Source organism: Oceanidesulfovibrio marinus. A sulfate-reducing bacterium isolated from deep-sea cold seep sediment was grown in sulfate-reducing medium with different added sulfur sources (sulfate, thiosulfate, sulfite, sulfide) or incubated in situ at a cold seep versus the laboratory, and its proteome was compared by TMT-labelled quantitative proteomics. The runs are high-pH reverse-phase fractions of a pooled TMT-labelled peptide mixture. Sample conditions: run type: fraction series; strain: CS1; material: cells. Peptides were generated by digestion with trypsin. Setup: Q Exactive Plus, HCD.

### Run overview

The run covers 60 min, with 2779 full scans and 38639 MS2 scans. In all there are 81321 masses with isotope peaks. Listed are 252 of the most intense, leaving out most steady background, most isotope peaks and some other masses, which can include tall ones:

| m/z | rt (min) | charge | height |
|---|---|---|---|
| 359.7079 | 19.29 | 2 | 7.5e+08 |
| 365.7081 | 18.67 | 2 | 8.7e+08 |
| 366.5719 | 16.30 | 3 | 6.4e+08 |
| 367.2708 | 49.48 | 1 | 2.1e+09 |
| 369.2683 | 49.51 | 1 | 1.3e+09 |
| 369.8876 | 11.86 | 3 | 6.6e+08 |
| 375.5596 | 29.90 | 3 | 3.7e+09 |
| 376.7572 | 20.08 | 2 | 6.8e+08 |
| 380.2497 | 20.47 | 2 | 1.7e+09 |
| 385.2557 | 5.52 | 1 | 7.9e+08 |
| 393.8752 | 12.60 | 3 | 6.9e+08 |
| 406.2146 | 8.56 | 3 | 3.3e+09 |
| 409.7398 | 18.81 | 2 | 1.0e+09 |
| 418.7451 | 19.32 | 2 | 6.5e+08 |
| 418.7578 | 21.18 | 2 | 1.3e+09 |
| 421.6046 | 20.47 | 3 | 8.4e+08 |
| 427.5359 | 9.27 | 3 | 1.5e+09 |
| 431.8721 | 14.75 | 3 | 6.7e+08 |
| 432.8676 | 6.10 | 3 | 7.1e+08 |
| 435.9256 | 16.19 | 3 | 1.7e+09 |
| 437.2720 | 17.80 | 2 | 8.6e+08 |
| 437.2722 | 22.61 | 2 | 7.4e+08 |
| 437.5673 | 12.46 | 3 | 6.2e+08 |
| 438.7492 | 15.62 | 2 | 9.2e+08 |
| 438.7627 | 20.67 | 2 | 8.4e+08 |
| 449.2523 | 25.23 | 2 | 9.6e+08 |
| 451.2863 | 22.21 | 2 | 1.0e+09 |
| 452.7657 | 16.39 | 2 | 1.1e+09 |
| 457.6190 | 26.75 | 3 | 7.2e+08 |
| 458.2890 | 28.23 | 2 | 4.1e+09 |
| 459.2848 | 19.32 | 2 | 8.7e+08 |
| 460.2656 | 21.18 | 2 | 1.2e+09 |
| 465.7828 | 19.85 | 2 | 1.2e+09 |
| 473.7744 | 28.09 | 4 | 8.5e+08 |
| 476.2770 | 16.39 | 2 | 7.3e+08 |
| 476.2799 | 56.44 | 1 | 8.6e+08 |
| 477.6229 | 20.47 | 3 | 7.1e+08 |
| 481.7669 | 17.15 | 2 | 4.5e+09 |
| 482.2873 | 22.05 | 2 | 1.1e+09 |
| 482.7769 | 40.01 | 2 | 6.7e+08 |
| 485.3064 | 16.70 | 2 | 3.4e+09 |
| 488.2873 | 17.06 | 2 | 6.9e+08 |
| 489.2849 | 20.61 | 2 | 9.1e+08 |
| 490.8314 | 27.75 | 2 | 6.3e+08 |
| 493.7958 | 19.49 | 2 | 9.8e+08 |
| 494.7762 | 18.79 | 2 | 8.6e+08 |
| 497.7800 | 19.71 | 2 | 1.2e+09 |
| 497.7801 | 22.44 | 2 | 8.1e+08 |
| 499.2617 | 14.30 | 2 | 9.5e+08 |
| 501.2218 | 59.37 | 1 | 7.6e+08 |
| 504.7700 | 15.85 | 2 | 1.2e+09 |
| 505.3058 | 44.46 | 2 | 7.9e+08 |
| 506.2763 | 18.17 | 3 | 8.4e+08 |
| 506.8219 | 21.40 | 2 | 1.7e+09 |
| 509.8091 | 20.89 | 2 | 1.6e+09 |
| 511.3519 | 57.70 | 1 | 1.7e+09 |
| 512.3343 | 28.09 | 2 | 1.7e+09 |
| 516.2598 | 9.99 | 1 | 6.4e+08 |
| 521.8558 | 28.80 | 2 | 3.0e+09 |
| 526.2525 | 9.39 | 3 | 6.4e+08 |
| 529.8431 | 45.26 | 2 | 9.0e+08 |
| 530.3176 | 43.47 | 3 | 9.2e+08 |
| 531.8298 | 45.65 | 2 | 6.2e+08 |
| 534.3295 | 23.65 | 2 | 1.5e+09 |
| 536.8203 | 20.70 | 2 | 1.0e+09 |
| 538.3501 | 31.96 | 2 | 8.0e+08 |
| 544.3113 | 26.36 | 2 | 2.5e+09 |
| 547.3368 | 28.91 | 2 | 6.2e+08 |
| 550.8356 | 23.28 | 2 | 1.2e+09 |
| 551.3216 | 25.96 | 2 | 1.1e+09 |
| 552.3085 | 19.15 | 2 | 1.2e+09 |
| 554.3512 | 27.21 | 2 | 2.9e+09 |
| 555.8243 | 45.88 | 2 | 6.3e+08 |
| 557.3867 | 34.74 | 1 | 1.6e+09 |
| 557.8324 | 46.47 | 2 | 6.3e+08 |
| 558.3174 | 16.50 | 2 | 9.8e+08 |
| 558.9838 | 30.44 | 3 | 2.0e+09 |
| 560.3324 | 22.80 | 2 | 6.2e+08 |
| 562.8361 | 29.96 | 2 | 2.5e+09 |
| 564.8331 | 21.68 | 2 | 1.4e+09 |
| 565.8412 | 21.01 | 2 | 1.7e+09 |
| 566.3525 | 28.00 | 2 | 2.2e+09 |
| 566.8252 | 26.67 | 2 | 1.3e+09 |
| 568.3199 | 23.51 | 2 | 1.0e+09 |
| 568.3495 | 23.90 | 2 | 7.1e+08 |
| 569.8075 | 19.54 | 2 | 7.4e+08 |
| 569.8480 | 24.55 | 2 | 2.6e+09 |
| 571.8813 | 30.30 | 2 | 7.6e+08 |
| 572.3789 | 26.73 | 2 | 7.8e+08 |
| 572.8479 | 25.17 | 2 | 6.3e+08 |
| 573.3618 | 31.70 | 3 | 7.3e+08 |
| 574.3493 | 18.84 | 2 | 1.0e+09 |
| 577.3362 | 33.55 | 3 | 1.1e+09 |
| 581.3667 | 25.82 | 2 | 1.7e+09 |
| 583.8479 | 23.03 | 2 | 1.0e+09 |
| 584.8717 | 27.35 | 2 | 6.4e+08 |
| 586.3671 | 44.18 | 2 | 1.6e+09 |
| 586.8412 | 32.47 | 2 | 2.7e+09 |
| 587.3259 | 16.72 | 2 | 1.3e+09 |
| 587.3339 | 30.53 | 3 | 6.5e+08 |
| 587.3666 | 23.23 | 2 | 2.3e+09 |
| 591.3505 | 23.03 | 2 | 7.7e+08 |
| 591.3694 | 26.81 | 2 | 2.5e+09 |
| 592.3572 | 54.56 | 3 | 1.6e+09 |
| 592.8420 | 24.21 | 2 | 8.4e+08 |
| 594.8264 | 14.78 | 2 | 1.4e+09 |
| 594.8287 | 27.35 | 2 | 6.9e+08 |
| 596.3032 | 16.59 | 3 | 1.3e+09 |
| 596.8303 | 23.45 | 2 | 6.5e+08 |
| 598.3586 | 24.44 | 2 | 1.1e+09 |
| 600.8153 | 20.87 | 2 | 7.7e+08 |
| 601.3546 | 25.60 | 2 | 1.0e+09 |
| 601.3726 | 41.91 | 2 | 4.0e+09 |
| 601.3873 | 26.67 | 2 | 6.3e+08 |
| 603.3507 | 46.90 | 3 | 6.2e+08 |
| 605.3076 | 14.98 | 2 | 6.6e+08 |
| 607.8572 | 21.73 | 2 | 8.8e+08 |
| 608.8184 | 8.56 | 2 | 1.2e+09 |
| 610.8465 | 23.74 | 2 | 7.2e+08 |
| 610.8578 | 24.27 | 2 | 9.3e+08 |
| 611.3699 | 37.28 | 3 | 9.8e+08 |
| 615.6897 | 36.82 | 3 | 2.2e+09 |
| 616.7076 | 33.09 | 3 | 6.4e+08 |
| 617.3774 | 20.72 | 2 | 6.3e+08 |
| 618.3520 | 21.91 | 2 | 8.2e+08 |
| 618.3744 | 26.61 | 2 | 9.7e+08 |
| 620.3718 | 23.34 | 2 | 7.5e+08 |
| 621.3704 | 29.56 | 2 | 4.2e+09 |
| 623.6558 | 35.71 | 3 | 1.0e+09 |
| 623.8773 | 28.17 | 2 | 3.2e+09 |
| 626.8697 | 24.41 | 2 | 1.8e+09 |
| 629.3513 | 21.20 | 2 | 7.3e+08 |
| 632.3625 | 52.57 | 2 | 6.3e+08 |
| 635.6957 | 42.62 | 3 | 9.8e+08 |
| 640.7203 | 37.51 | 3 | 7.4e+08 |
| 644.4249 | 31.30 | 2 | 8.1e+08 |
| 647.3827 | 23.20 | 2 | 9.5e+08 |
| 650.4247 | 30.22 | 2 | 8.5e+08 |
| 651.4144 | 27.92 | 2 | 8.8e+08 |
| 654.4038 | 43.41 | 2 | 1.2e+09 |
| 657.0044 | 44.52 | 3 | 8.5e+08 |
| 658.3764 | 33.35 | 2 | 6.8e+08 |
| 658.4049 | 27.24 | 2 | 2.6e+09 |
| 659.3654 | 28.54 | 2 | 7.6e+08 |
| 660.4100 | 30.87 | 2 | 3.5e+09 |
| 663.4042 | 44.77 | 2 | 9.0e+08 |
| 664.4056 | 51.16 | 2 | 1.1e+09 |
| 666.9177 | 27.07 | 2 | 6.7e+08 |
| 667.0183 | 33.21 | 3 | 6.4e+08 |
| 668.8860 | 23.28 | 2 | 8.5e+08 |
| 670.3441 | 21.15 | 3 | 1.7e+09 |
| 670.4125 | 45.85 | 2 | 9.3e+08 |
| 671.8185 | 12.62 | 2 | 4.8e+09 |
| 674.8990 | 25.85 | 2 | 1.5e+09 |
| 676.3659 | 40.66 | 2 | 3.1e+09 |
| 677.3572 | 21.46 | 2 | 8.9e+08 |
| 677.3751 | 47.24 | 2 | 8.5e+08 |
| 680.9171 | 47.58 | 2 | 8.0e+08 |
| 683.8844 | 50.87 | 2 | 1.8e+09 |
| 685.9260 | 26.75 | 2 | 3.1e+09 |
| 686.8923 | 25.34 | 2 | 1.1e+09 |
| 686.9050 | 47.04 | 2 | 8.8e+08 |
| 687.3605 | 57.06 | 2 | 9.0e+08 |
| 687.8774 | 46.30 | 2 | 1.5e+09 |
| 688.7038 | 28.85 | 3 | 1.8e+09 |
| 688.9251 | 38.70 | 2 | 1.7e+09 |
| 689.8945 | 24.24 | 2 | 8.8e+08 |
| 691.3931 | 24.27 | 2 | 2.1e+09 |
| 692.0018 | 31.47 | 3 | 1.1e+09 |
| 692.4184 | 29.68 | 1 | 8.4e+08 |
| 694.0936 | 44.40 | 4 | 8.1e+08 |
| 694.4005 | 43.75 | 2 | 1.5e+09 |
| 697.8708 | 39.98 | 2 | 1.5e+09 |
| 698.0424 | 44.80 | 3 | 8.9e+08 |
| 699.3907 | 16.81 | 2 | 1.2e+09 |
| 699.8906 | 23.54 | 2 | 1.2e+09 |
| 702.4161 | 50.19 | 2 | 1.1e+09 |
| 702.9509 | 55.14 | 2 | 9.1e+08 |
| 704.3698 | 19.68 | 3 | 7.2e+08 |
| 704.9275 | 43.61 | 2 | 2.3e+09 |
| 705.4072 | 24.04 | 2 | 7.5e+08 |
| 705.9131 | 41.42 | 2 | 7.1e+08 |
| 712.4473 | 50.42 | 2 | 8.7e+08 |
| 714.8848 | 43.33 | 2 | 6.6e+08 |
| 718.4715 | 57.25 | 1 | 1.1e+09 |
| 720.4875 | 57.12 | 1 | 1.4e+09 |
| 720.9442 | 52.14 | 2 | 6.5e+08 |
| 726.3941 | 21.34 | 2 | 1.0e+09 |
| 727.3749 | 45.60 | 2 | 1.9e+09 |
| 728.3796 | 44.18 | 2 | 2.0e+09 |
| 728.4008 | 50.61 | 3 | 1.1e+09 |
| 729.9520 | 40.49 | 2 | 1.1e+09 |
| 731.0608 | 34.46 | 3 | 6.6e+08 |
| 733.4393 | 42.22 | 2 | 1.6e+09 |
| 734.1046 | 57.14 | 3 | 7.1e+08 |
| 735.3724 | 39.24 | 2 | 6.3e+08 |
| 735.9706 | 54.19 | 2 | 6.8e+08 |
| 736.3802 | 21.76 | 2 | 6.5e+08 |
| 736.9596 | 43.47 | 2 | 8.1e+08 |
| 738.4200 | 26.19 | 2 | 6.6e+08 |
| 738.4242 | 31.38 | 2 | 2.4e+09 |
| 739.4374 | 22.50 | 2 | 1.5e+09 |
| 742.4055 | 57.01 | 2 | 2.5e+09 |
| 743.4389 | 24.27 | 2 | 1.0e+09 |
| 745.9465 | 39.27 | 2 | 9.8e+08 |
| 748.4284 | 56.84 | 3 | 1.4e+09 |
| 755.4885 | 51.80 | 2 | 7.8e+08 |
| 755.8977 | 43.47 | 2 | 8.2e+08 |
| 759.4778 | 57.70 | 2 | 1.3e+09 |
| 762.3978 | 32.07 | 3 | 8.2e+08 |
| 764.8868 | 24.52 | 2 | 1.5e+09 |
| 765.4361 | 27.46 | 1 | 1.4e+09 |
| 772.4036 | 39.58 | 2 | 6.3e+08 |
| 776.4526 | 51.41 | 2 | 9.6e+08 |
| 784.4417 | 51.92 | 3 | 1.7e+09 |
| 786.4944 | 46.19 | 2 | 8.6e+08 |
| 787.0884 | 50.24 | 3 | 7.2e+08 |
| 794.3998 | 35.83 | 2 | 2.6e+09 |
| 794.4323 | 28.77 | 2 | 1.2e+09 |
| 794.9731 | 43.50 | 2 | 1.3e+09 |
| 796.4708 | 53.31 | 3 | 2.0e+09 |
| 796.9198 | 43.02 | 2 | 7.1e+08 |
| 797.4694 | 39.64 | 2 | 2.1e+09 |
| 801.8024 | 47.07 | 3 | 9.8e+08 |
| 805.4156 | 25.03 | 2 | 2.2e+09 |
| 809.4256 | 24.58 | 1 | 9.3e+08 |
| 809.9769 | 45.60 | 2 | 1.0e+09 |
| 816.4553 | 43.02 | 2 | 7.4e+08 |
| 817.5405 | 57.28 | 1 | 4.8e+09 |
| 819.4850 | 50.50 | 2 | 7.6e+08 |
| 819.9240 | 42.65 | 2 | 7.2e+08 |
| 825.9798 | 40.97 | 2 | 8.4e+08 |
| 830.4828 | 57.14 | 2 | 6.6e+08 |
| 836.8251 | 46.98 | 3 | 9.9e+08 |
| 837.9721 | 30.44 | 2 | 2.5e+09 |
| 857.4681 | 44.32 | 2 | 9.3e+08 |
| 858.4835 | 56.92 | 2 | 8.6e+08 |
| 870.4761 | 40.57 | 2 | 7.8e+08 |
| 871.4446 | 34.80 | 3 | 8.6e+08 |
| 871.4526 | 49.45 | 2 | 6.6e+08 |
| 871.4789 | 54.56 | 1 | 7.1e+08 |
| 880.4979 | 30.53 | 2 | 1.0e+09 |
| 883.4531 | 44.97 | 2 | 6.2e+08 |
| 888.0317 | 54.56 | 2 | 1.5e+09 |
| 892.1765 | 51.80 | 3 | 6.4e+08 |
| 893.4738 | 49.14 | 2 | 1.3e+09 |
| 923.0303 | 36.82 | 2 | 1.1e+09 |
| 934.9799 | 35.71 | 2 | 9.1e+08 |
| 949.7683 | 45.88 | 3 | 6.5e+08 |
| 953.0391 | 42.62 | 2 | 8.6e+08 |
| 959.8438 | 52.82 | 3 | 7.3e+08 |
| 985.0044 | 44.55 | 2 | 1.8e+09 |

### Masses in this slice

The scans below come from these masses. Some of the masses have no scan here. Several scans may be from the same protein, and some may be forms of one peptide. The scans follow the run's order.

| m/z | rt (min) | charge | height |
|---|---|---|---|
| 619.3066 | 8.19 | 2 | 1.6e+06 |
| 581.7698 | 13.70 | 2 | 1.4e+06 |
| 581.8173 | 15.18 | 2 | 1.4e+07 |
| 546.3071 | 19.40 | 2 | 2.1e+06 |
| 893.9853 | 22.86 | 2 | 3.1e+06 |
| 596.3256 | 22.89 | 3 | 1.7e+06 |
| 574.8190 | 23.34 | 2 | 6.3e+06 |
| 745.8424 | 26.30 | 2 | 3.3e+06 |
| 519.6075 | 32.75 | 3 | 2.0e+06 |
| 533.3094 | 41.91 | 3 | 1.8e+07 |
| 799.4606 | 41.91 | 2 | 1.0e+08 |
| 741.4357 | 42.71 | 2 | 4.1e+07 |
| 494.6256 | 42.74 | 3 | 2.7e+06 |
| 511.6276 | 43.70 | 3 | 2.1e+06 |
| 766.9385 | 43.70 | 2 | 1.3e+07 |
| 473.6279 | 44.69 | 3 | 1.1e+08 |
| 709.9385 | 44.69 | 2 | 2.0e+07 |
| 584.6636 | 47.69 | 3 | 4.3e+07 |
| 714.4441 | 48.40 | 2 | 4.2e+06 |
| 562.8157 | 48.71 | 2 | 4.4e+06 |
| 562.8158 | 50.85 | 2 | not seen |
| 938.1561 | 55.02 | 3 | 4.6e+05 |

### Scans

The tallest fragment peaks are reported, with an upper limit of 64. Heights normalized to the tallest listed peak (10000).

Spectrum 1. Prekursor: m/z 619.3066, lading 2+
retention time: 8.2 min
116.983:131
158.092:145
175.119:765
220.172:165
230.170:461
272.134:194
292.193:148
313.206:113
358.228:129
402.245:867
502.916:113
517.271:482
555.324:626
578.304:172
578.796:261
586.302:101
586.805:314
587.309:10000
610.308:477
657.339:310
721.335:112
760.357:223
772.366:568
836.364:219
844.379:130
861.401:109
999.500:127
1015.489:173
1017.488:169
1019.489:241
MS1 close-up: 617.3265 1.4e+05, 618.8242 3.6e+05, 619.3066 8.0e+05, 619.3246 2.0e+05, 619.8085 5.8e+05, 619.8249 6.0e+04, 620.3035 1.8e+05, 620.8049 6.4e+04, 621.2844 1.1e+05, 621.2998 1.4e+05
Labelled peaks: y(1) 175.119 | y(3) 402.245 | y(4) 517.271 | y(6) 760.357 | y(7) 861.401 | b(4) 721.335 | b(5) 836.364 | y(1)-NH3 158.092 | y(2)-NH3 272.134 | y(7)-NH3 844.379 | b(4)-CH4SO 657.339 | b(5)-CH4SO 772.366 | prec-CH4SO(2+) 587.309 | tag ion 230.170
Matches:
#1 [TMT6plex]-M[Oxidation]TQDDINR (secure, 99%)

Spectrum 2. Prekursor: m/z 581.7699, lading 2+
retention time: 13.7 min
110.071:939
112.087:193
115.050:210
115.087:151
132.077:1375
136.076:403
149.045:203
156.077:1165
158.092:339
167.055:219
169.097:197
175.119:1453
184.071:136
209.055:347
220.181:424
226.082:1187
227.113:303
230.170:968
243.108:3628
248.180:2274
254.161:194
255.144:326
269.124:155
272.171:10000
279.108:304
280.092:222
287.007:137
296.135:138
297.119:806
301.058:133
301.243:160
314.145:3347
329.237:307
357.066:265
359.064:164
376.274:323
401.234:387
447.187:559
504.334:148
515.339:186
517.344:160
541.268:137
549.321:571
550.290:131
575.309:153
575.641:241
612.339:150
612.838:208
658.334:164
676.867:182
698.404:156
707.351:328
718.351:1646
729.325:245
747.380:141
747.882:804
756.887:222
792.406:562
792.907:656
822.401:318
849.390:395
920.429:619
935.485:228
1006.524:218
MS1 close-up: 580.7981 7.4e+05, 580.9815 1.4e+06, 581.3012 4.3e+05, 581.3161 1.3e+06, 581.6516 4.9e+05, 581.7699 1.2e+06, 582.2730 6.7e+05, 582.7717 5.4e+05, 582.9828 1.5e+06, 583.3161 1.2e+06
Labelled peaks: y(1) 175.119 | y(2) 272.171 | y(6) 718.351 | y(7) 849.390 | y(8) 920.429 | b(2) 243.108 | b(3) 314.145 | y(1)-NH3 158.092 | y(2)-H2O 254.161 | y(2)-NH3 255.144 | b(2)-NH3 226.082 | b(3)-H2O 296.135 | b(3)-NH3 297.119 | internal-PA 169.097 | internal-PAYD 447.187 | immonium R-NH3 112.087 | immonium Y 136.076
Matches:
#1 NQAMPAYDPR (secure, 99%)

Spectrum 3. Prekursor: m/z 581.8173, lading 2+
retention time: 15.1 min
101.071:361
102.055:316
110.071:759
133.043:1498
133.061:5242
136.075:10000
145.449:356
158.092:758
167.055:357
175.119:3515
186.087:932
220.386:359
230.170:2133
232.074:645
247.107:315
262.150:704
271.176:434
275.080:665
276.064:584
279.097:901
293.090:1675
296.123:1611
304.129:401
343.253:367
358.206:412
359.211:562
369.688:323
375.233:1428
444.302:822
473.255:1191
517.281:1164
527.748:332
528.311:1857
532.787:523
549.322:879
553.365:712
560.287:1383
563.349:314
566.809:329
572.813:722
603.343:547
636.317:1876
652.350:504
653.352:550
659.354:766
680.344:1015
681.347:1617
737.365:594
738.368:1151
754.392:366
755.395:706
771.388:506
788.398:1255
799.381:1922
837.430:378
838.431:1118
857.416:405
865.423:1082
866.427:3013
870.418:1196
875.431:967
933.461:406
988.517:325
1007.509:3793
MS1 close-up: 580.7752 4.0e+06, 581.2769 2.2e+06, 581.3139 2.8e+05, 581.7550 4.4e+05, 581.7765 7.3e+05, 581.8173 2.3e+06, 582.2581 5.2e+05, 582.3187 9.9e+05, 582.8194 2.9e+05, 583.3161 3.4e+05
Labelled peaks: y(1) 175.119 | y(3) 375.233 | y(5) 603.343 | b(3) 473.255 | b(4) 560.287 | b(6) 788.398 | b(7) 875.431 | b(8) 988.517 | y(1)-NH3 158.092 | y(2)-NH3 271.176 | y(3)-NH3 358.206 | b(7)-H2O 857.416 | prec-H2O(2+) 572.813 | tag ion 230.170
Matches:
#1 [TMT6plex]-ADGSIDSIR (probable, 95%)

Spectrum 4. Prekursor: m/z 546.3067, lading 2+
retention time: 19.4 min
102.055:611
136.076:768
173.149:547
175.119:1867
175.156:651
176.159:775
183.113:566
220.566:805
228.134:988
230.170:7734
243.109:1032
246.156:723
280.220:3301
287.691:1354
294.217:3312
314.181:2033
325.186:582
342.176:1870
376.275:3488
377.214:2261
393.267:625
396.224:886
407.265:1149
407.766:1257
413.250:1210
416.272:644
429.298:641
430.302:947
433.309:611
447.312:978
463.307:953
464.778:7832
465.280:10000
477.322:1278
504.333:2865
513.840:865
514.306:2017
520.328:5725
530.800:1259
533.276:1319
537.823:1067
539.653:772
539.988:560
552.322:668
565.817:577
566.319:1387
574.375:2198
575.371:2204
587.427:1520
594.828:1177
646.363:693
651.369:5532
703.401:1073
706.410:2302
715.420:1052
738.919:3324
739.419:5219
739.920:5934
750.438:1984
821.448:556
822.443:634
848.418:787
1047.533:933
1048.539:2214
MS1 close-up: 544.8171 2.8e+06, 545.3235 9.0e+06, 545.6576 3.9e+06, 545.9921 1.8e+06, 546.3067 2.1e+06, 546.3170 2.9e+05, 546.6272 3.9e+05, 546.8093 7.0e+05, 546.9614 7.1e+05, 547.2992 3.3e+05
Labelled peaks: y(1) 376.275 | y(2) 463.307 | y(3) 520.328 | y(4) 651.369 | y(5) 750.438 | b(5) 342.176 | a(5) 314.181 | tag ion 230.170
Matches:
#1 GGVGAVMGSK[TMT6plex] (secure, 99%)

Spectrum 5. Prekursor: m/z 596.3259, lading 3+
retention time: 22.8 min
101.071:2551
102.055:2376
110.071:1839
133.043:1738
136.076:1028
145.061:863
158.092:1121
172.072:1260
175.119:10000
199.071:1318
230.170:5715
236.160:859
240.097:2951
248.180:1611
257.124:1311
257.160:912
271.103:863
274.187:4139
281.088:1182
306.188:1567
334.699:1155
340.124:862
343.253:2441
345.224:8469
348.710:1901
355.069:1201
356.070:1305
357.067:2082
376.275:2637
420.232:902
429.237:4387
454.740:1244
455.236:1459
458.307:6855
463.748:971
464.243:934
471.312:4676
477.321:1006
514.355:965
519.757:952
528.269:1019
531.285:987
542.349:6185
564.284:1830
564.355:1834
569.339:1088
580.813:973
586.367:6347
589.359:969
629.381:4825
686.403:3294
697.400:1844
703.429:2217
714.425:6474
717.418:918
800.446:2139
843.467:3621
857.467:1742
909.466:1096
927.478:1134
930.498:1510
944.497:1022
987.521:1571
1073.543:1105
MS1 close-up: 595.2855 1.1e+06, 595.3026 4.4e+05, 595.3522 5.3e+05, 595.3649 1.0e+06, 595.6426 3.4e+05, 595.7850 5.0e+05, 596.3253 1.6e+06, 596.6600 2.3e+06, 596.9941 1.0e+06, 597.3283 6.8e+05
Labelled peaks: y(1) 175.119 | y(2) 274.187 | y(3) 345.224 | y(4) 458.307 | y(5) 586.367 | y(6) 714.425 | y(7) 843.467 | y(8) 930.498 | y(9) 987.521 | b(1) 343.253 | b(2) 471.312 | b(3) 542.349 | b(4) 629.381 | b(5) 686.403 | b(6) 800.446 | b(7) 857.467 | b(8) 944.497 | b(9) 1073.543 | y(1)-NH3 158.092 | y(2)-NH3 257.160 | y(5)-NH3 569.339 | y(6)-NH3 697.400 | b(8)-NH3 927.478 | a(3) 514.355 | internal-SG 145.061 | internal-GN 172.072 | internal-QQ 257.124 | immonium Q 101.071 | immonium E 102.055 | tag ion 230.170
Matches:
#1 [TMT6plex]-LQASGNGSEQQLAVR (secure, 99%)

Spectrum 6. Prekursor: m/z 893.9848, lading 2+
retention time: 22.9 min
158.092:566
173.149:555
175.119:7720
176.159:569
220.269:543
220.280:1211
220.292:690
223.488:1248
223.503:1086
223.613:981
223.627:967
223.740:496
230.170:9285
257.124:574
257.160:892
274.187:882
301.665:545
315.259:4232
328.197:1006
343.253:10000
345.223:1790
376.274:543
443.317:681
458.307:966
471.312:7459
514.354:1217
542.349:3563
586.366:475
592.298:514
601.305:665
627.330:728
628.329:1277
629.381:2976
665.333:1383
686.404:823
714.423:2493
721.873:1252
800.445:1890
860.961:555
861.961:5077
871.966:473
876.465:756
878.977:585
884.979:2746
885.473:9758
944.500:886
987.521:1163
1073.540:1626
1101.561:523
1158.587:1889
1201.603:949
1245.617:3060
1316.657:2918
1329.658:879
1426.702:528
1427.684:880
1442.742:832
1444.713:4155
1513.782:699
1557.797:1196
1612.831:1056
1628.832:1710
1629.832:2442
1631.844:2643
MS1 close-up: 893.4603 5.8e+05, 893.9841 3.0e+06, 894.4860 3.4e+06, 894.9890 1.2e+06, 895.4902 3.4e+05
Same neutral mass as scan 5, at another charge and at about the same time. Shared peaks include scan 5's b(9), y(1), y(2), y(3), y(4), y(5), y(6) and y(9).
Labelled peaks: y(1) 175.119 | y(2) 274.187 | y(3) 345.223 | y(4) 458.307 | y(5) 586.366 | y(6) 714.423 | y(9) 987.521 | y(10) 1101.561 | y(11) 1158.587 | y(12) 1245.617 | y(13) 1316.657 | y(14) 1444.713 | b(1) 343.253 | b(2) 471.312 | b(3) 542.349 | b(4) 629.381 | b(5) 686.404 | b(6) 800.445 | b(8) 944.500 | b(9) 1073.540 | b(10) 1201.603 | b(11) 1329.658 | b(12) 1442.742 | b(13) 1513.782 | y(1)-NH3 158.092 | y(2)-NH3 257.160 | y(3)-NH3 328.197 | y(14)-H2O 1426.702 | y(14)-NH3 1427.684 | a(1) 315.259 | a(2) 443.317 | a(3) 514.354 | prec-H2O(2+) 884.979 | prec-NH3(2+) 885.473 | internal-QQ 257.124 | tag ion 230.170
Matches:
#1 [TMT6plex]-LQASGNGSEQQLAVR (secure, 99%)

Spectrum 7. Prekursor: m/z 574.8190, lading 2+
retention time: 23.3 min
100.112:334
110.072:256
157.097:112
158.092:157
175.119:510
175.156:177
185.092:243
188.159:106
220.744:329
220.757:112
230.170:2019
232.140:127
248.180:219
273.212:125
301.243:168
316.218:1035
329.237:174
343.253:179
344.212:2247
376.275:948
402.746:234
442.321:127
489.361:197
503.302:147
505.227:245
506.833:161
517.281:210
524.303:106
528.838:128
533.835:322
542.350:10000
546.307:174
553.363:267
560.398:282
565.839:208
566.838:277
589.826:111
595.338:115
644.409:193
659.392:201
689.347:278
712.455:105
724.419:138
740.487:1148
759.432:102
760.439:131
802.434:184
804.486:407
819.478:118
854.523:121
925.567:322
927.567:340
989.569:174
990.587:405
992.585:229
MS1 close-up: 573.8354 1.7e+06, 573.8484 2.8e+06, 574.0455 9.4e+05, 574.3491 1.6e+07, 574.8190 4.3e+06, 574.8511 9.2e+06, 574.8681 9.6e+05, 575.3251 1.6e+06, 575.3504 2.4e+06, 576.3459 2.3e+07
Labelled peaks: y(1) 175.119 | y(6) 644.409 | y(7) 759.432 | b(2) 505.227 | b(4) 689.347 | b(5) 802.434 | y(1)-NH3 158.092 | tag ion 230.170
Matches:
#1 [TMT6plex]-C[Carbamidomethyl]DIALTAR (probable, 90%)

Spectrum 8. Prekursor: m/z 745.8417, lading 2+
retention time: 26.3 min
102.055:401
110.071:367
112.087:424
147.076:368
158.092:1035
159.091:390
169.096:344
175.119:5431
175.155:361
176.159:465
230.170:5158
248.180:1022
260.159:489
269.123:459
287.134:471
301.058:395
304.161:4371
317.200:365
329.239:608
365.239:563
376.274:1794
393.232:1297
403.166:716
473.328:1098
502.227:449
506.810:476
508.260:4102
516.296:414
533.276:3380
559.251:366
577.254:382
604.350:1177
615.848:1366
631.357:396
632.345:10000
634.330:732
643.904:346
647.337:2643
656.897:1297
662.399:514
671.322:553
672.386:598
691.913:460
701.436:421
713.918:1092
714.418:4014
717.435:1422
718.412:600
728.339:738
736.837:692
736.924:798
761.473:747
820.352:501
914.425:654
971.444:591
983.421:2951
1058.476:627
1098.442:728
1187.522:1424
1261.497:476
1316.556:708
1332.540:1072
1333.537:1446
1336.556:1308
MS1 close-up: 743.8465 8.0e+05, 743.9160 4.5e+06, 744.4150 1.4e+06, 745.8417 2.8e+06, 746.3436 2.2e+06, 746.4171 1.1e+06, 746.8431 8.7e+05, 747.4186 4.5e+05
Labelled peaks: y(1) 175.119 | y(2) 304.161 | y(5) 577.254 | y(7) 820.352 | y(8) 983.421 | y(9) 1098.442 | b(1) 393.232 | b(2) 508.260 | b(3) 671.322 | b(4) 728.339 | b(5) 914.425 | b(6) 971.444 | b(7) 1058.476 | b(8) 1187.522 | b(9) 1316.556 | y(1)-NH3 158.092 | y(2)-NH3 287.134 | y(4)-H2O 502.227 | y(5)-H2O 559.251 | a(1) 365.239 | prec-H2O(2+) 736.837 | immonium E 102.055 | immonium R-NH3 112.087 | immonium W 159.091 | tag ion 230.170
Matches:
#1 [TMT6plex]-YDYGWGSEER (secure, 99%)

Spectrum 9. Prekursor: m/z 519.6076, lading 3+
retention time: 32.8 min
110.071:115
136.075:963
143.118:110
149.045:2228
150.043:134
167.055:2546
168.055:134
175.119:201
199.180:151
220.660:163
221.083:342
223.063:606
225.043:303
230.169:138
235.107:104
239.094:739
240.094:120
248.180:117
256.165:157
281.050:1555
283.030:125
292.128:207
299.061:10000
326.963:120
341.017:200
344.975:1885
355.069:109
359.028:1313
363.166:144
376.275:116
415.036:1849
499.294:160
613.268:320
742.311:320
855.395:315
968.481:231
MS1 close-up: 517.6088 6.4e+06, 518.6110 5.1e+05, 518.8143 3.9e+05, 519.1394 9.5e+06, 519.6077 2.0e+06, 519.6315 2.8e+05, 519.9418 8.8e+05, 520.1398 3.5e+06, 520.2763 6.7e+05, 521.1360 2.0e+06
Labelled peaks: y(1) 175.119 | y(5) 613.268 | y(6) 742.311 | y(7) 855.395 | y(8) 968.481 | a(2) 143.118 | immonium H 110.071 | immonium Y 136.075
Matches:
#1 LGYAAIIIEGEHDR (probable, 90%)

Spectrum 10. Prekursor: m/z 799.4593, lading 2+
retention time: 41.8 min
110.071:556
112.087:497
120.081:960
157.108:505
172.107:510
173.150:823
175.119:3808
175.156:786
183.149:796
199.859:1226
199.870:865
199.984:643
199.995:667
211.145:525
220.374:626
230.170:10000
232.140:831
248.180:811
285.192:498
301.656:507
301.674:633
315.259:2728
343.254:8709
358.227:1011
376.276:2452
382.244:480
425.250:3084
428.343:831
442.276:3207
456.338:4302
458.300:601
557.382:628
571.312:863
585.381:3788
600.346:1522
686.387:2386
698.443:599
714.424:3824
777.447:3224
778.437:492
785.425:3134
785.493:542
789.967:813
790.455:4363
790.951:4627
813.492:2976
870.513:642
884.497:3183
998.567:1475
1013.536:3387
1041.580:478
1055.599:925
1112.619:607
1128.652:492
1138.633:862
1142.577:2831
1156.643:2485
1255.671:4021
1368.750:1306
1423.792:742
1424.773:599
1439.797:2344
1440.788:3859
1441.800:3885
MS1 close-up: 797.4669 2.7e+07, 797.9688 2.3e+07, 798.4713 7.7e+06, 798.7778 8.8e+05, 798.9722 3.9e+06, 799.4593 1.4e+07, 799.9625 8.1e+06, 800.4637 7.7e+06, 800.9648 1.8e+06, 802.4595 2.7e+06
Labelled peaks: y(1) 175.119 | y(2) 232.140 | y(4) 442.276 | y(6) 600.346 | y(8) 785.425 | y(9) 884.497 | y(10) 1013.536 | y(11) 1142.577 | y(12) 1255.671 | b(1) 343.254 | b(2) 456.338 | b(3) 585.381 | b(4) 714.424 | b(5) 813.492 | b(6) 870.513 | b(7) 998.567 | b(8) 1055.599 | b(9) 1156.643 | b(12) 1423.792 | y(1)-H2O 157.108 | y(4)-NH3 425.250 | b(9)-H2O 1138.633 | a(1) 315.259 | a(2) 428.343 | a(3) 557.382 | a(5) 785.493 | a(9) 1128.652 | prec-H2O(2+) 790.455 | prec-NH3(2+) 790.951 | internal-PL-CO 183.149 | internal-PL 211.145 | immonium R-NH3 112.087 | tag ion 230.170
Matches:
#1 [TMT6plex]-LLEEVGQGTPLGR (secure, 99%)

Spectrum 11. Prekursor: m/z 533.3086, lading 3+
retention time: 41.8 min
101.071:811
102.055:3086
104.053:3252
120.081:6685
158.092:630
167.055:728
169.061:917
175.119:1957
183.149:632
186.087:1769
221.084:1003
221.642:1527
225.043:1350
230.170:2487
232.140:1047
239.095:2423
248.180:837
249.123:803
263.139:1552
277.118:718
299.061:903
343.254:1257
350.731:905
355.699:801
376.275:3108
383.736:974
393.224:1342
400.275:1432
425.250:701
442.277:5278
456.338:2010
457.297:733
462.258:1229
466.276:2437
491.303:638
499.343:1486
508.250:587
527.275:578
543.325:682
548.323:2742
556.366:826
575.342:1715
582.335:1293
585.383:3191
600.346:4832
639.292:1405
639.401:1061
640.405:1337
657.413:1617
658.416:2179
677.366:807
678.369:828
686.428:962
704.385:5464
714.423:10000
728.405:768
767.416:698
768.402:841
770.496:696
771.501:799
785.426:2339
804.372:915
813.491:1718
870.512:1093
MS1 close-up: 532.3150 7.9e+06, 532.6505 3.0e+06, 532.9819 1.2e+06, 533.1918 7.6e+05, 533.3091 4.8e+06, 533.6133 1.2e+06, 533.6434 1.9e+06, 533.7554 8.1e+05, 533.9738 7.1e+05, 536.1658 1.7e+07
Same neutral mass as scan 10, at another charge and at about the same time. Shared peaks include scan 10's b(4), b(5), b(6), y(1), y(2), y(4), y(6) and y(8).
Labelled peaks: y(1) 175.119 | y(2) 232.140 | y(4) 442.277 | y(4)(2+) 221.642 | y(5) 543.325 | y(6) 600.346 | y(7) 728.405 | y(8) 785.426 | b(1) 343.254 | b(2) 456.338 | b(3) 585.383 | b(4) 714.423 | b(5) 813.491 | b(6) 870.512 | y(1)-NH3 158.092 | y(4)-NH3 425.250 | y(6)-H2O 582.335 | y(7)-H2O(2+) 355.699 | y(8)-H2O 767.416 | y(8)-NH3 768.402 | a(4) 686.428 | immonium Q 101.071 | immonium E 102.055 | tag ion 230.170
Matches:
#1 [TMT6plex]-LLEEVGQGTPLGR (secure, 99%)
Looks chimeric with: [TMT6plex]-QVVTIFEGDK[TMT6plex], charge 3, m/z 531.98; its peaks: y(1) 376.275 | b(2) 457.297 | y(2) 491.303 | y(3) 548.323 | b(3) 556.366 | b(4) 657.413 | y(4) 677.366 | b(5) 770.496

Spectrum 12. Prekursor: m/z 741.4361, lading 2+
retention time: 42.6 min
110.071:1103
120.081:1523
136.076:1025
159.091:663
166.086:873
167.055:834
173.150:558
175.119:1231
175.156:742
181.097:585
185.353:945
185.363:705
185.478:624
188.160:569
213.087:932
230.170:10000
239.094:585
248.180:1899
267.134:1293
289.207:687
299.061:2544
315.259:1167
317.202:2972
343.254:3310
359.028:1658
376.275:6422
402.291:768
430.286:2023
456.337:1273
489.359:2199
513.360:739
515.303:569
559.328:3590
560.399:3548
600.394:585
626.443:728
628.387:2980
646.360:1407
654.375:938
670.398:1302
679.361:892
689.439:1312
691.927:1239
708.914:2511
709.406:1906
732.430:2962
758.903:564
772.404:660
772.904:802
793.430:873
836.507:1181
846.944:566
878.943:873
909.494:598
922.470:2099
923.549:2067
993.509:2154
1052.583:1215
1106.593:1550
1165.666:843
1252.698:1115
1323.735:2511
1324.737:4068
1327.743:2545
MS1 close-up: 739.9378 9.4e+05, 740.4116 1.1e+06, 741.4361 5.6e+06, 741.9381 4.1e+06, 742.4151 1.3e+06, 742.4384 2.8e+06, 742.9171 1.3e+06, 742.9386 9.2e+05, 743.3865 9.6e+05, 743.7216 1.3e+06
Labelled peaks: y(1) 376.275 | y(2) 489.359 | y(3) 560.399 | y(4) 689.439 | y(5) 836.507 | y(7) 1052.583 | y(8) 1165.666 | b(1) 317.202 | b(2) 430.286 | b(3) 559.328 | b(4) 646.360 | b(5) 793.430 | b(6) 922.470 | b(7) 993.509 | b(8) 1106.593 | a(1) 289.207 | a(2) 402.291 | prec-H2O(2+) 732.430 | immonium F 120.081 | tag ion 230.170
Matches:
#1 [TMT6plex]-SLESFEALK[TMT6plex] (secure, 99%)

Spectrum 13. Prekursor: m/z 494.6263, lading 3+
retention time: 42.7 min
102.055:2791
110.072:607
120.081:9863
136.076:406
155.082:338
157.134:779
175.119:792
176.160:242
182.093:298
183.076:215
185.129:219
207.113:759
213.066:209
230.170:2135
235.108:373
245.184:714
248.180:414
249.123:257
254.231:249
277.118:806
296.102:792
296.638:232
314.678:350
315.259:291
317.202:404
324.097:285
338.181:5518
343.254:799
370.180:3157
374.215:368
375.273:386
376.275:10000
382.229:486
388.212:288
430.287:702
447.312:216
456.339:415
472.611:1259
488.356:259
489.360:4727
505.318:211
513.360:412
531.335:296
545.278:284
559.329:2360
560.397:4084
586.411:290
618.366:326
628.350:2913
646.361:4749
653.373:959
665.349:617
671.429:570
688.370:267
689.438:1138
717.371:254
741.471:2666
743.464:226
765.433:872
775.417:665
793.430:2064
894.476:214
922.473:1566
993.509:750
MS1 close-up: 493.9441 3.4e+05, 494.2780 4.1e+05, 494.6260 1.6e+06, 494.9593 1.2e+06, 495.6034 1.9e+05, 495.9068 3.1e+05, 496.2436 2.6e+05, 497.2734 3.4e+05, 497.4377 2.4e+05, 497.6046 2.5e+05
The same neutral mass as scan 12, in a different charge state and at about the same time. Shared peaks include scan 12's b(4), b(5), b(6), b(7), y(1), y(2), y(3) and y(4).
Labelled peaks: y(1) 376.275 | y(2) 489.360 | y(2)(2+) 245.184 | y(3) 560.397 | y(4) 689.438 | b(1) 317.202 | b(2) 430.287 | b(3) 559.329 | b(4) 646.361 | b(5) 793.430 | b(6) 922.473 | b(7) 993.509 | y(4)-H2O 671.429 | b(4)-H2O 628.350 | b(5)-H2O 775.417 | a(3) 531.335 | a(4) 618.366 | a(5) 765.433 | a(6) 894.476 | internal-AL-CO 157.134 | internal-AL 185.129 | internal-SF-CO 207.113 | internal-SF 235.108 | internal-FE-CO 249.123 | internal-FE 277.118 | immonium E 102.055 | immonium F 120.081 | tag ion 230.170
Matches:
#1 [TMT6plex]-SLESFEALK[TMT6plex] (secure, 99%)

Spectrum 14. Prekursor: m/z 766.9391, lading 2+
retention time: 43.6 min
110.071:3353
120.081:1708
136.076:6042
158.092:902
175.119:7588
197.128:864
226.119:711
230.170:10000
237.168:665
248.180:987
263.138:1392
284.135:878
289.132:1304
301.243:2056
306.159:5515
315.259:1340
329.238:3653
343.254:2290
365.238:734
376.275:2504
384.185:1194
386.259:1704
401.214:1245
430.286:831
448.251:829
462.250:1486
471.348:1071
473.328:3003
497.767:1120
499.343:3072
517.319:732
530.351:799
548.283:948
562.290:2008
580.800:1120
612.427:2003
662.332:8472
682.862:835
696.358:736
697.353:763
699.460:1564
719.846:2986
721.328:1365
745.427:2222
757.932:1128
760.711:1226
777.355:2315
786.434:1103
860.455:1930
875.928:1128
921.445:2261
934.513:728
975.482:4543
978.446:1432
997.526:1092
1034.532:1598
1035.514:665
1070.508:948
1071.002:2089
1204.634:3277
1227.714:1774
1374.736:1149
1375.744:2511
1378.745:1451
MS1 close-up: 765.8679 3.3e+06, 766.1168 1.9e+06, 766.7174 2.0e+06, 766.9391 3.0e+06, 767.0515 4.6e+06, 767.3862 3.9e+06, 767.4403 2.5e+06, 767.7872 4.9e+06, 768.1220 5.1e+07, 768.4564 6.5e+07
Labelled peaks: y(1) 175.119 | y(2) 306.159 | y(7) 721.328 | y(9) 921.445 | y(10) 1034.532 | y(12) 1204.634 | b(1) 329.238 | b(2) 386.259 | b(3) 499.343 | b(4) 612.427 | b(5) 699.460 | b(11) 1227.714 | y(1)-NH3 158.092 | y(2)-NH3 289.132 | a(1) 301.243 | a(3) 471.348 | prec-H2O(2+) 757.932 | tag ion 230.170
Matches:
#1 [TMT6plex]-VGLISIGTAGEMR (secure, 99%)

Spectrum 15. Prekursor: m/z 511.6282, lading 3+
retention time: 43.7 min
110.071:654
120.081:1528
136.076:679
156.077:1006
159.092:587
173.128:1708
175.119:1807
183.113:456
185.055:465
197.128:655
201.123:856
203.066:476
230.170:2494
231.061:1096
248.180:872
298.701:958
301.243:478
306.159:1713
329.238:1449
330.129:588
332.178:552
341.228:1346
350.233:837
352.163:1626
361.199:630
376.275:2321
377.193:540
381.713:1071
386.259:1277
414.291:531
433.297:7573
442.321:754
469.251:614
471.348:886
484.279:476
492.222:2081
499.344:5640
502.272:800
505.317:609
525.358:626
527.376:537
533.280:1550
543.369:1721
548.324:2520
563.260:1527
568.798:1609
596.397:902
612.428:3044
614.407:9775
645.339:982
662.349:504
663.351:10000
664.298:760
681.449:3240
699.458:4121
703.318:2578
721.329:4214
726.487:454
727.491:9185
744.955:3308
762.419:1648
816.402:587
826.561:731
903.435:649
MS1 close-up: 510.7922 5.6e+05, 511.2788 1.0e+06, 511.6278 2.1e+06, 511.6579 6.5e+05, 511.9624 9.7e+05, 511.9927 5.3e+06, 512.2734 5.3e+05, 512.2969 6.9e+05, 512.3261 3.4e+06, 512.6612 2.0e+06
The same neutral mass as scan 14, in a different charge state and at about the same time. Recurring here: scan 14's b(1), b(2), b(3), b(4), b(5), y(1), y(2) and y(7).
Labelled peaks: y(1) 175.119 | y(2) 306.159 | y(4) 492.222 | y(5) 563.260 | y(7) 721.329 | b(1) 329.238 | b(2) 386.259 | b(3) 499.344 | b(4) 612.428 | b(5) 699.458 | y(7)-H2O 703.318 | y(7)-H2O(2+) 352.163 | y(8)-H2O 816.402 | y(9)-H2O 903.435 | b(5)-H2O 681.449 | a(1) 301.243 | a(3) 471.348 | tag ion 230.170
Matches:
#1 [TMT6plex]-VGLISIGTAGEMR (secure, 99%)

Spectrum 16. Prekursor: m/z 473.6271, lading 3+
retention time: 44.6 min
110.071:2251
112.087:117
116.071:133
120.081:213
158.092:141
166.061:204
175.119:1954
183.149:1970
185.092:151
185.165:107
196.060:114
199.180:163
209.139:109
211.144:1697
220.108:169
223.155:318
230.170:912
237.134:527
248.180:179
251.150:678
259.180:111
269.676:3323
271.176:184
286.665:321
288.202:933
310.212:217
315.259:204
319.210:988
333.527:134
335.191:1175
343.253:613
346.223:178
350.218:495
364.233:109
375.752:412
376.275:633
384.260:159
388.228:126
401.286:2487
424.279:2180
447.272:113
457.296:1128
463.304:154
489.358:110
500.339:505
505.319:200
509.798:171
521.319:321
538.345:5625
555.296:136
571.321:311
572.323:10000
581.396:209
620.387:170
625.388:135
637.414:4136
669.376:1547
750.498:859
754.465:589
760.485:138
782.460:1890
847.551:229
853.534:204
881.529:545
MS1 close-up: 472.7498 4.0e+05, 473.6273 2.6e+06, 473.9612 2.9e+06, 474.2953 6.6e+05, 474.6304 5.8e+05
Labelled peaks: y(1) 175.119 | y(2) 288.202 | y(3) 401.286 | y(4) 538.345 | y(4)(2+) 269.676 | y(5) 637.414 | y(5)(2+) 319.210 | y(6) 750.498 | y(6)(2+) 375.752 | y(7) 847.551 | y(7)(2+) 424.279 | b(1) 343.253 | b(2) 457.296 | b(3) 572.323 | b(4) 669.376 | b(5) 782.460 | b(6) 881.529 | b(7)(2+) 509.798 | y(1)-NH3 158.092 | y(2)-NH3 271.176 | y(3)-NH3 384.260 | y(4)-NH3 521.319 | y(5)-NH3 620.387 | b(3)-NH3 555.296 | a(1) 315.259 | a(5) 754.465 | a(6) 853.534 | internal-PL-CO 183.149 | internal-VH-CO 209.139 | internal-PL 211.144 | internal-HL-CO 223.155 | internal-VH 237.134 | internal-HL 251.150 | internal-PLV 310.212 | internal-LVH 350.218 | internal-HLL 364.233 | internal-PLVH 447.272 | internal-LVHL 463.304 | immonium H 110.071 | immonium R-NH3 112.087 | tag ion 230.170
Matches:
#1 [TMT6plex]-LNDPLVHLLR (secure, 99%)

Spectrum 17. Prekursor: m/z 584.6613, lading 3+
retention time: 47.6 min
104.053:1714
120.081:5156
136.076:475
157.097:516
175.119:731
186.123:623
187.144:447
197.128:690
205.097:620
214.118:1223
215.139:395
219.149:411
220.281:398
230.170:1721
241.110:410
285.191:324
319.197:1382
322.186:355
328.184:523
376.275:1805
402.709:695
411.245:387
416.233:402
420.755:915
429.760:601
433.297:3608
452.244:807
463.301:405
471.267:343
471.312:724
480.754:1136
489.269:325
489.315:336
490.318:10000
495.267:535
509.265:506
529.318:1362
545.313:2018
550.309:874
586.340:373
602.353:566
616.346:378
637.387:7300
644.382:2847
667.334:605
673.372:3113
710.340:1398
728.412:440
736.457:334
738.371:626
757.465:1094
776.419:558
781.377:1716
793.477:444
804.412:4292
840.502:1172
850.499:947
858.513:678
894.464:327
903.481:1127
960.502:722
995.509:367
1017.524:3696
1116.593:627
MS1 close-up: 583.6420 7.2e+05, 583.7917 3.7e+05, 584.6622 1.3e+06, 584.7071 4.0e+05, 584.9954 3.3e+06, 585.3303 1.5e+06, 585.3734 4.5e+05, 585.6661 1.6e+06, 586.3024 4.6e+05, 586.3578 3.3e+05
Labelled peaks: none
Matches: no reliable match

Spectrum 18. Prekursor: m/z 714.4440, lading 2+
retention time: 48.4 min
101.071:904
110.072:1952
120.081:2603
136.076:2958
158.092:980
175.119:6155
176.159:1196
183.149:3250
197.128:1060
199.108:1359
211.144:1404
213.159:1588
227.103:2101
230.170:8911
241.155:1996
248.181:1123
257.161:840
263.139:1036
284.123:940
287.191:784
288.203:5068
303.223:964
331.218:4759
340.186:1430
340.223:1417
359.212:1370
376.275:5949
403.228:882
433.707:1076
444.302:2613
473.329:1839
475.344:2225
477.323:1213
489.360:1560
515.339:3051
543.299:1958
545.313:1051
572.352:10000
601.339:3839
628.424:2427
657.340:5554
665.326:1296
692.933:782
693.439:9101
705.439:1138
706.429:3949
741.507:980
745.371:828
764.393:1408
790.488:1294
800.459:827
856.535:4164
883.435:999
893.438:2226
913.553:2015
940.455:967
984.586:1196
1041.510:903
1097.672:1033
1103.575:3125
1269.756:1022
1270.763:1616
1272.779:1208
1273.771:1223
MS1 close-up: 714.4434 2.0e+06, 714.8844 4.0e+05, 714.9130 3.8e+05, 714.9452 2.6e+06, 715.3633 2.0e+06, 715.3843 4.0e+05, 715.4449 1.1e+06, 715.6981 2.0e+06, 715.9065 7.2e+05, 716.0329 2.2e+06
Labelled peaks: y(1) 175.119 | y(5) 572.352 | y(7) 800.459 | y(9) 984.586 | y(10) 1097.672 | b(1) 331.218 | b(2) 444.302 | b(3) 515.339 | b(4) 628.424 | b(5) 741.507 | b(6) 856.535 | b(7) 913.553 | y(1)-NH3 158.092 | y(2)-NH3 257.161 | a(1) 303.223 | prec-H2O(2+) 705.439 | immonium Q 101.071 | tag ion 230.170
Matches:
#1 [TMT6plex]-TLAIIDGLQVR (secure, 99%)

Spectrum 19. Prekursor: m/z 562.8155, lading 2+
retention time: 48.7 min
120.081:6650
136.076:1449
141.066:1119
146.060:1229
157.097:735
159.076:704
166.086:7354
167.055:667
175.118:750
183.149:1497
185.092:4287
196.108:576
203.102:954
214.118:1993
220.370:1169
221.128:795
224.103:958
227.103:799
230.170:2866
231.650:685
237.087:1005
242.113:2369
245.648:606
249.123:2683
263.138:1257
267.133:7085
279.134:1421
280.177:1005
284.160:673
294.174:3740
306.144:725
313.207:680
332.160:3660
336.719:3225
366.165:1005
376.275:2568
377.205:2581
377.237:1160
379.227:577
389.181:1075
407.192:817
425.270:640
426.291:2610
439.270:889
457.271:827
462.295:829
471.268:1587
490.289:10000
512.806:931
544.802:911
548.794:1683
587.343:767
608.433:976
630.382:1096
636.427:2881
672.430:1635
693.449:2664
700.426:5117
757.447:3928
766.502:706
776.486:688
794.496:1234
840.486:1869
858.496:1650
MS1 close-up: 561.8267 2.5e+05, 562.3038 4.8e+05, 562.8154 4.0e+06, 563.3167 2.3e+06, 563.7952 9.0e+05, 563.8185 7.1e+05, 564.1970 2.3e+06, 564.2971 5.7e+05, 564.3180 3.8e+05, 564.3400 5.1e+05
Labelled peaks: y(1) 166.086 | y(2) 267.133 | b(1) 377.205 | b(2) 490.289 | b(3) 587.343 | b(4) 700.426 | b(5) 757.447 | b(6) 858.496 | y(2)-H2O 249.123 | y(4)-H2O 407.192 | b(2)-CH4SO 426.291 | b(4)-CH4SO 636.427 | b(5)-CH4SO 693.449 | b(6)-CH4SO 794.496 | b(6)-H2O 840.486 | a(2) 462.295 | a(4) 672.430 | internal-GT-H2O 141.066 | internal-GT 159.076 | internal-TT-H2O 185.092 | internal-TT 203.102 | immonium F 120.081 | tag ion 230.170
Matches:
#1 [TMT6plex]-M[Oxidation]LPIGTTF (secure, 99%)

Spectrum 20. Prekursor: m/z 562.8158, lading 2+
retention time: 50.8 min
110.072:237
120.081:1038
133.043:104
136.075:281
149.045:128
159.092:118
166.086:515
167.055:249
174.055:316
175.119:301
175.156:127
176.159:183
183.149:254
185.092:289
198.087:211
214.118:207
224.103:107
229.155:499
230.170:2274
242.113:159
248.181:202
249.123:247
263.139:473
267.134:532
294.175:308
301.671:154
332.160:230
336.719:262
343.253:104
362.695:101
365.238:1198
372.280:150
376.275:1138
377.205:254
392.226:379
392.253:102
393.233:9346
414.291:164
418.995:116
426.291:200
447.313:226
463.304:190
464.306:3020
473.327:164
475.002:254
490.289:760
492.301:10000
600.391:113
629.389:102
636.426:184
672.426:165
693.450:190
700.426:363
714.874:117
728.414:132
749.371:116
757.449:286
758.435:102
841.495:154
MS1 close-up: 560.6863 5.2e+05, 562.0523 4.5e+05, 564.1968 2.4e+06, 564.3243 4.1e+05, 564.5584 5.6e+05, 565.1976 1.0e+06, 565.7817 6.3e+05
The same precursor as scan 19, but 2 min later. Shared peaks include scan 19's b(1), b(2), b(4), b(5), y(1) and y(2).
Labelled peaks: y(1) 166.086 | y(2) 267.134 | b(1) 377.205 | b(2) 490.289 | b(4) 700.426 | b(5) 757.449 | y(2)-H2O 249.123 | b(2)-CH4SO 426.291 | b(4)-CH4SO 636.426 | b(5)-CH4SO 693.450 | immonium F 120.081 | tag ion 230.170
Matches:
#1 [TMT6plex]-M[Oxidation]LPIGTTF (probable, 90%)

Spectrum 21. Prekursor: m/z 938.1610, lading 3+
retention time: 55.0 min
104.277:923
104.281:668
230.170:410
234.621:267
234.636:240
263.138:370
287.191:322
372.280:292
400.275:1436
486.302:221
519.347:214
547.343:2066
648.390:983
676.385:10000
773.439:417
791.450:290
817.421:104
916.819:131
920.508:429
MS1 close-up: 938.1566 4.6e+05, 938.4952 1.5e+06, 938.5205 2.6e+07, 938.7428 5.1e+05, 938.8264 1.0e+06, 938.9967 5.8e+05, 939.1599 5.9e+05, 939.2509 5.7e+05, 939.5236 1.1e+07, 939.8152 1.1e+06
Labelled peaks: y(7) 817.421 | prec-CH4SO(3+) 916.819 | tag ion 230.170
Matches:
#1 [TMT6plex]-ALADAGFEGVISGIVHNDPDM[Oxidation]LVAR (uncertain, 60%)

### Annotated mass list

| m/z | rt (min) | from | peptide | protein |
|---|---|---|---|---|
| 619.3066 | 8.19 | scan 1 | [TMT6plex]-M[Oxidation]TQDDINR | Chemotaxis protein CheA (A0A6P1ZIY3) |
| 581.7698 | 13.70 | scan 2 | NQAMPAYDPR | Aldehyde ferredoxin oxidoreductase (A0A6P1ZDK1) |
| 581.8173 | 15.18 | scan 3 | [TMT6plex]-ADGSIDSIR | Solute-binding protein family 3/N-terminal domain-containing protein (A0ABX6NF66) |
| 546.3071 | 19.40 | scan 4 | GGVGAVMGSK[TMT6plex] | Aldehyde ferredoxin oxidoreductase (A0A6P1ZDK1) |
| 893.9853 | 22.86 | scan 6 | [TMT6plex]-LQASGNGSEQQLAVR | Chemotaxis protein CheA (A0A6P1ZIY3) |
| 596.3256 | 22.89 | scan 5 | [TMT6plex]-LQASGNGSEQQLAVR | Chemotaxis protein CheA (A0A6P1ZIY3) |
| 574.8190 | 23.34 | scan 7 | [TMT6plex]-C[Carbamidomethyl]DIALTAR | Solute-binding protein family 3/N-terminal domain-containing protein (A0ABX6NF66) |
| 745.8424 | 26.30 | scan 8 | [TMT6plex]-YDYGWGSEER | Polysaccharide deacetylase (A0ABX6NHU7) |
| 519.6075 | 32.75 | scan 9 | LGYAAIIIEGEHDR | Aldehyde ferredoxin oxidoreductase (A0A6P1ZDK1) |
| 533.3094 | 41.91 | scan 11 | [TMT6plex]-LLEEVGQGTPLGR | Aldehyde ferredoxin oxidoreductase (A0A6P1ZDK1) |
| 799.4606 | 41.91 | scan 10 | [TMT6plex]-LLEEVGQGTPLGR | Aldehyde ferredoxin oxidoreductase (A0A6P1ZDK1) |
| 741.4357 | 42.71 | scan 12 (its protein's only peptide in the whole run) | [TMT6plex]-SLESFEALK[TMT6plex] | C-terminal binding protein (A0A6P1ZD28) (rests on one peptide) |
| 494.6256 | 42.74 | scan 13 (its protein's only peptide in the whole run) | [TMT6plex]-SLESFEALK[TMT6plex] | C-terminal binding protein (A0A6P1ZD28) (rests on one peptide) |
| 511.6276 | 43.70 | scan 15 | [TMT6plex]-VGLISIGTAGEMR | Aldehyde ferredoxin oxidoreductase (A0A6P1ZDK1) |
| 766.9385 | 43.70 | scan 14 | [TMT6plex]-VGLISIGTAGEMR | Aldehyde ferredoxin oxidoreductase (A0A6P1ZDK1) |
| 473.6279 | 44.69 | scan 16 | [TMT6plex]-LNDPLVHLLR | Chemotaxis protein CheA (A0A6P1ZIY3) |
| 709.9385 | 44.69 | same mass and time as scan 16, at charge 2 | [TMT6plex]-LNDPLVHLLR | Chemotaxis protein CheA (A0A6P1ZIY3) |
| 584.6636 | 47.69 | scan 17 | not assigned | - |
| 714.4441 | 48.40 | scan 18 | [TMT6plex]-TLAIIDGLQVR | Chemotaxis protein CheA (A0A6P1ZIY3) |
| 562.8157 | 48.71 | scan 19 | [TMT6plex]-M[Oxidation]LPIGTTF | Chemotaxis protein CheA (A0A6P1ZIY3) |
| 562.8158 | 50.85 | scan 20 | [TMT6plex]-M[Oxidation]LPIGTTF | Chemotaxis protein CheA (A0A6P1ZIY3) |
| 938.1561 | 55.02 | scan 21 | [TMT6plex]-ALADAGFEGVISGIVHNDPDM[Oxidation]LVAR (uncertain) | Polysaccharide deacetylase (A0ABX6NHU7), if the peptide is right |

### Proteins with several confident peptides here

- Scans 1, 5, 6, 16, 18, 19 and 20: 5 peptides of Chemotaxis protein CheA (DQK91_07225, A0A6P1ZIY3). These scans cover residues 1-8, 382-389, 426-435, 565-575 and 604-618 of its 720 residues.
- Scans 2, 4, 9, 10, 11, 14 and 15: 5 peptides of Aldehyde ferredoxin oxidoreductase (DQK91_14670, A0A6P1ZDK1). These scans cover residues 101-114, 156-168, 190-199, 382-394 and 417-426 of its 579 residues.
- Scans 3 and 7: 2 peptides of Solute-binding protein family 3/N-terminal domain-containing protein (E8L03_10025, A0ABX6NF66). These scans cover residues 157-164 and 215-223 of its 233 residues.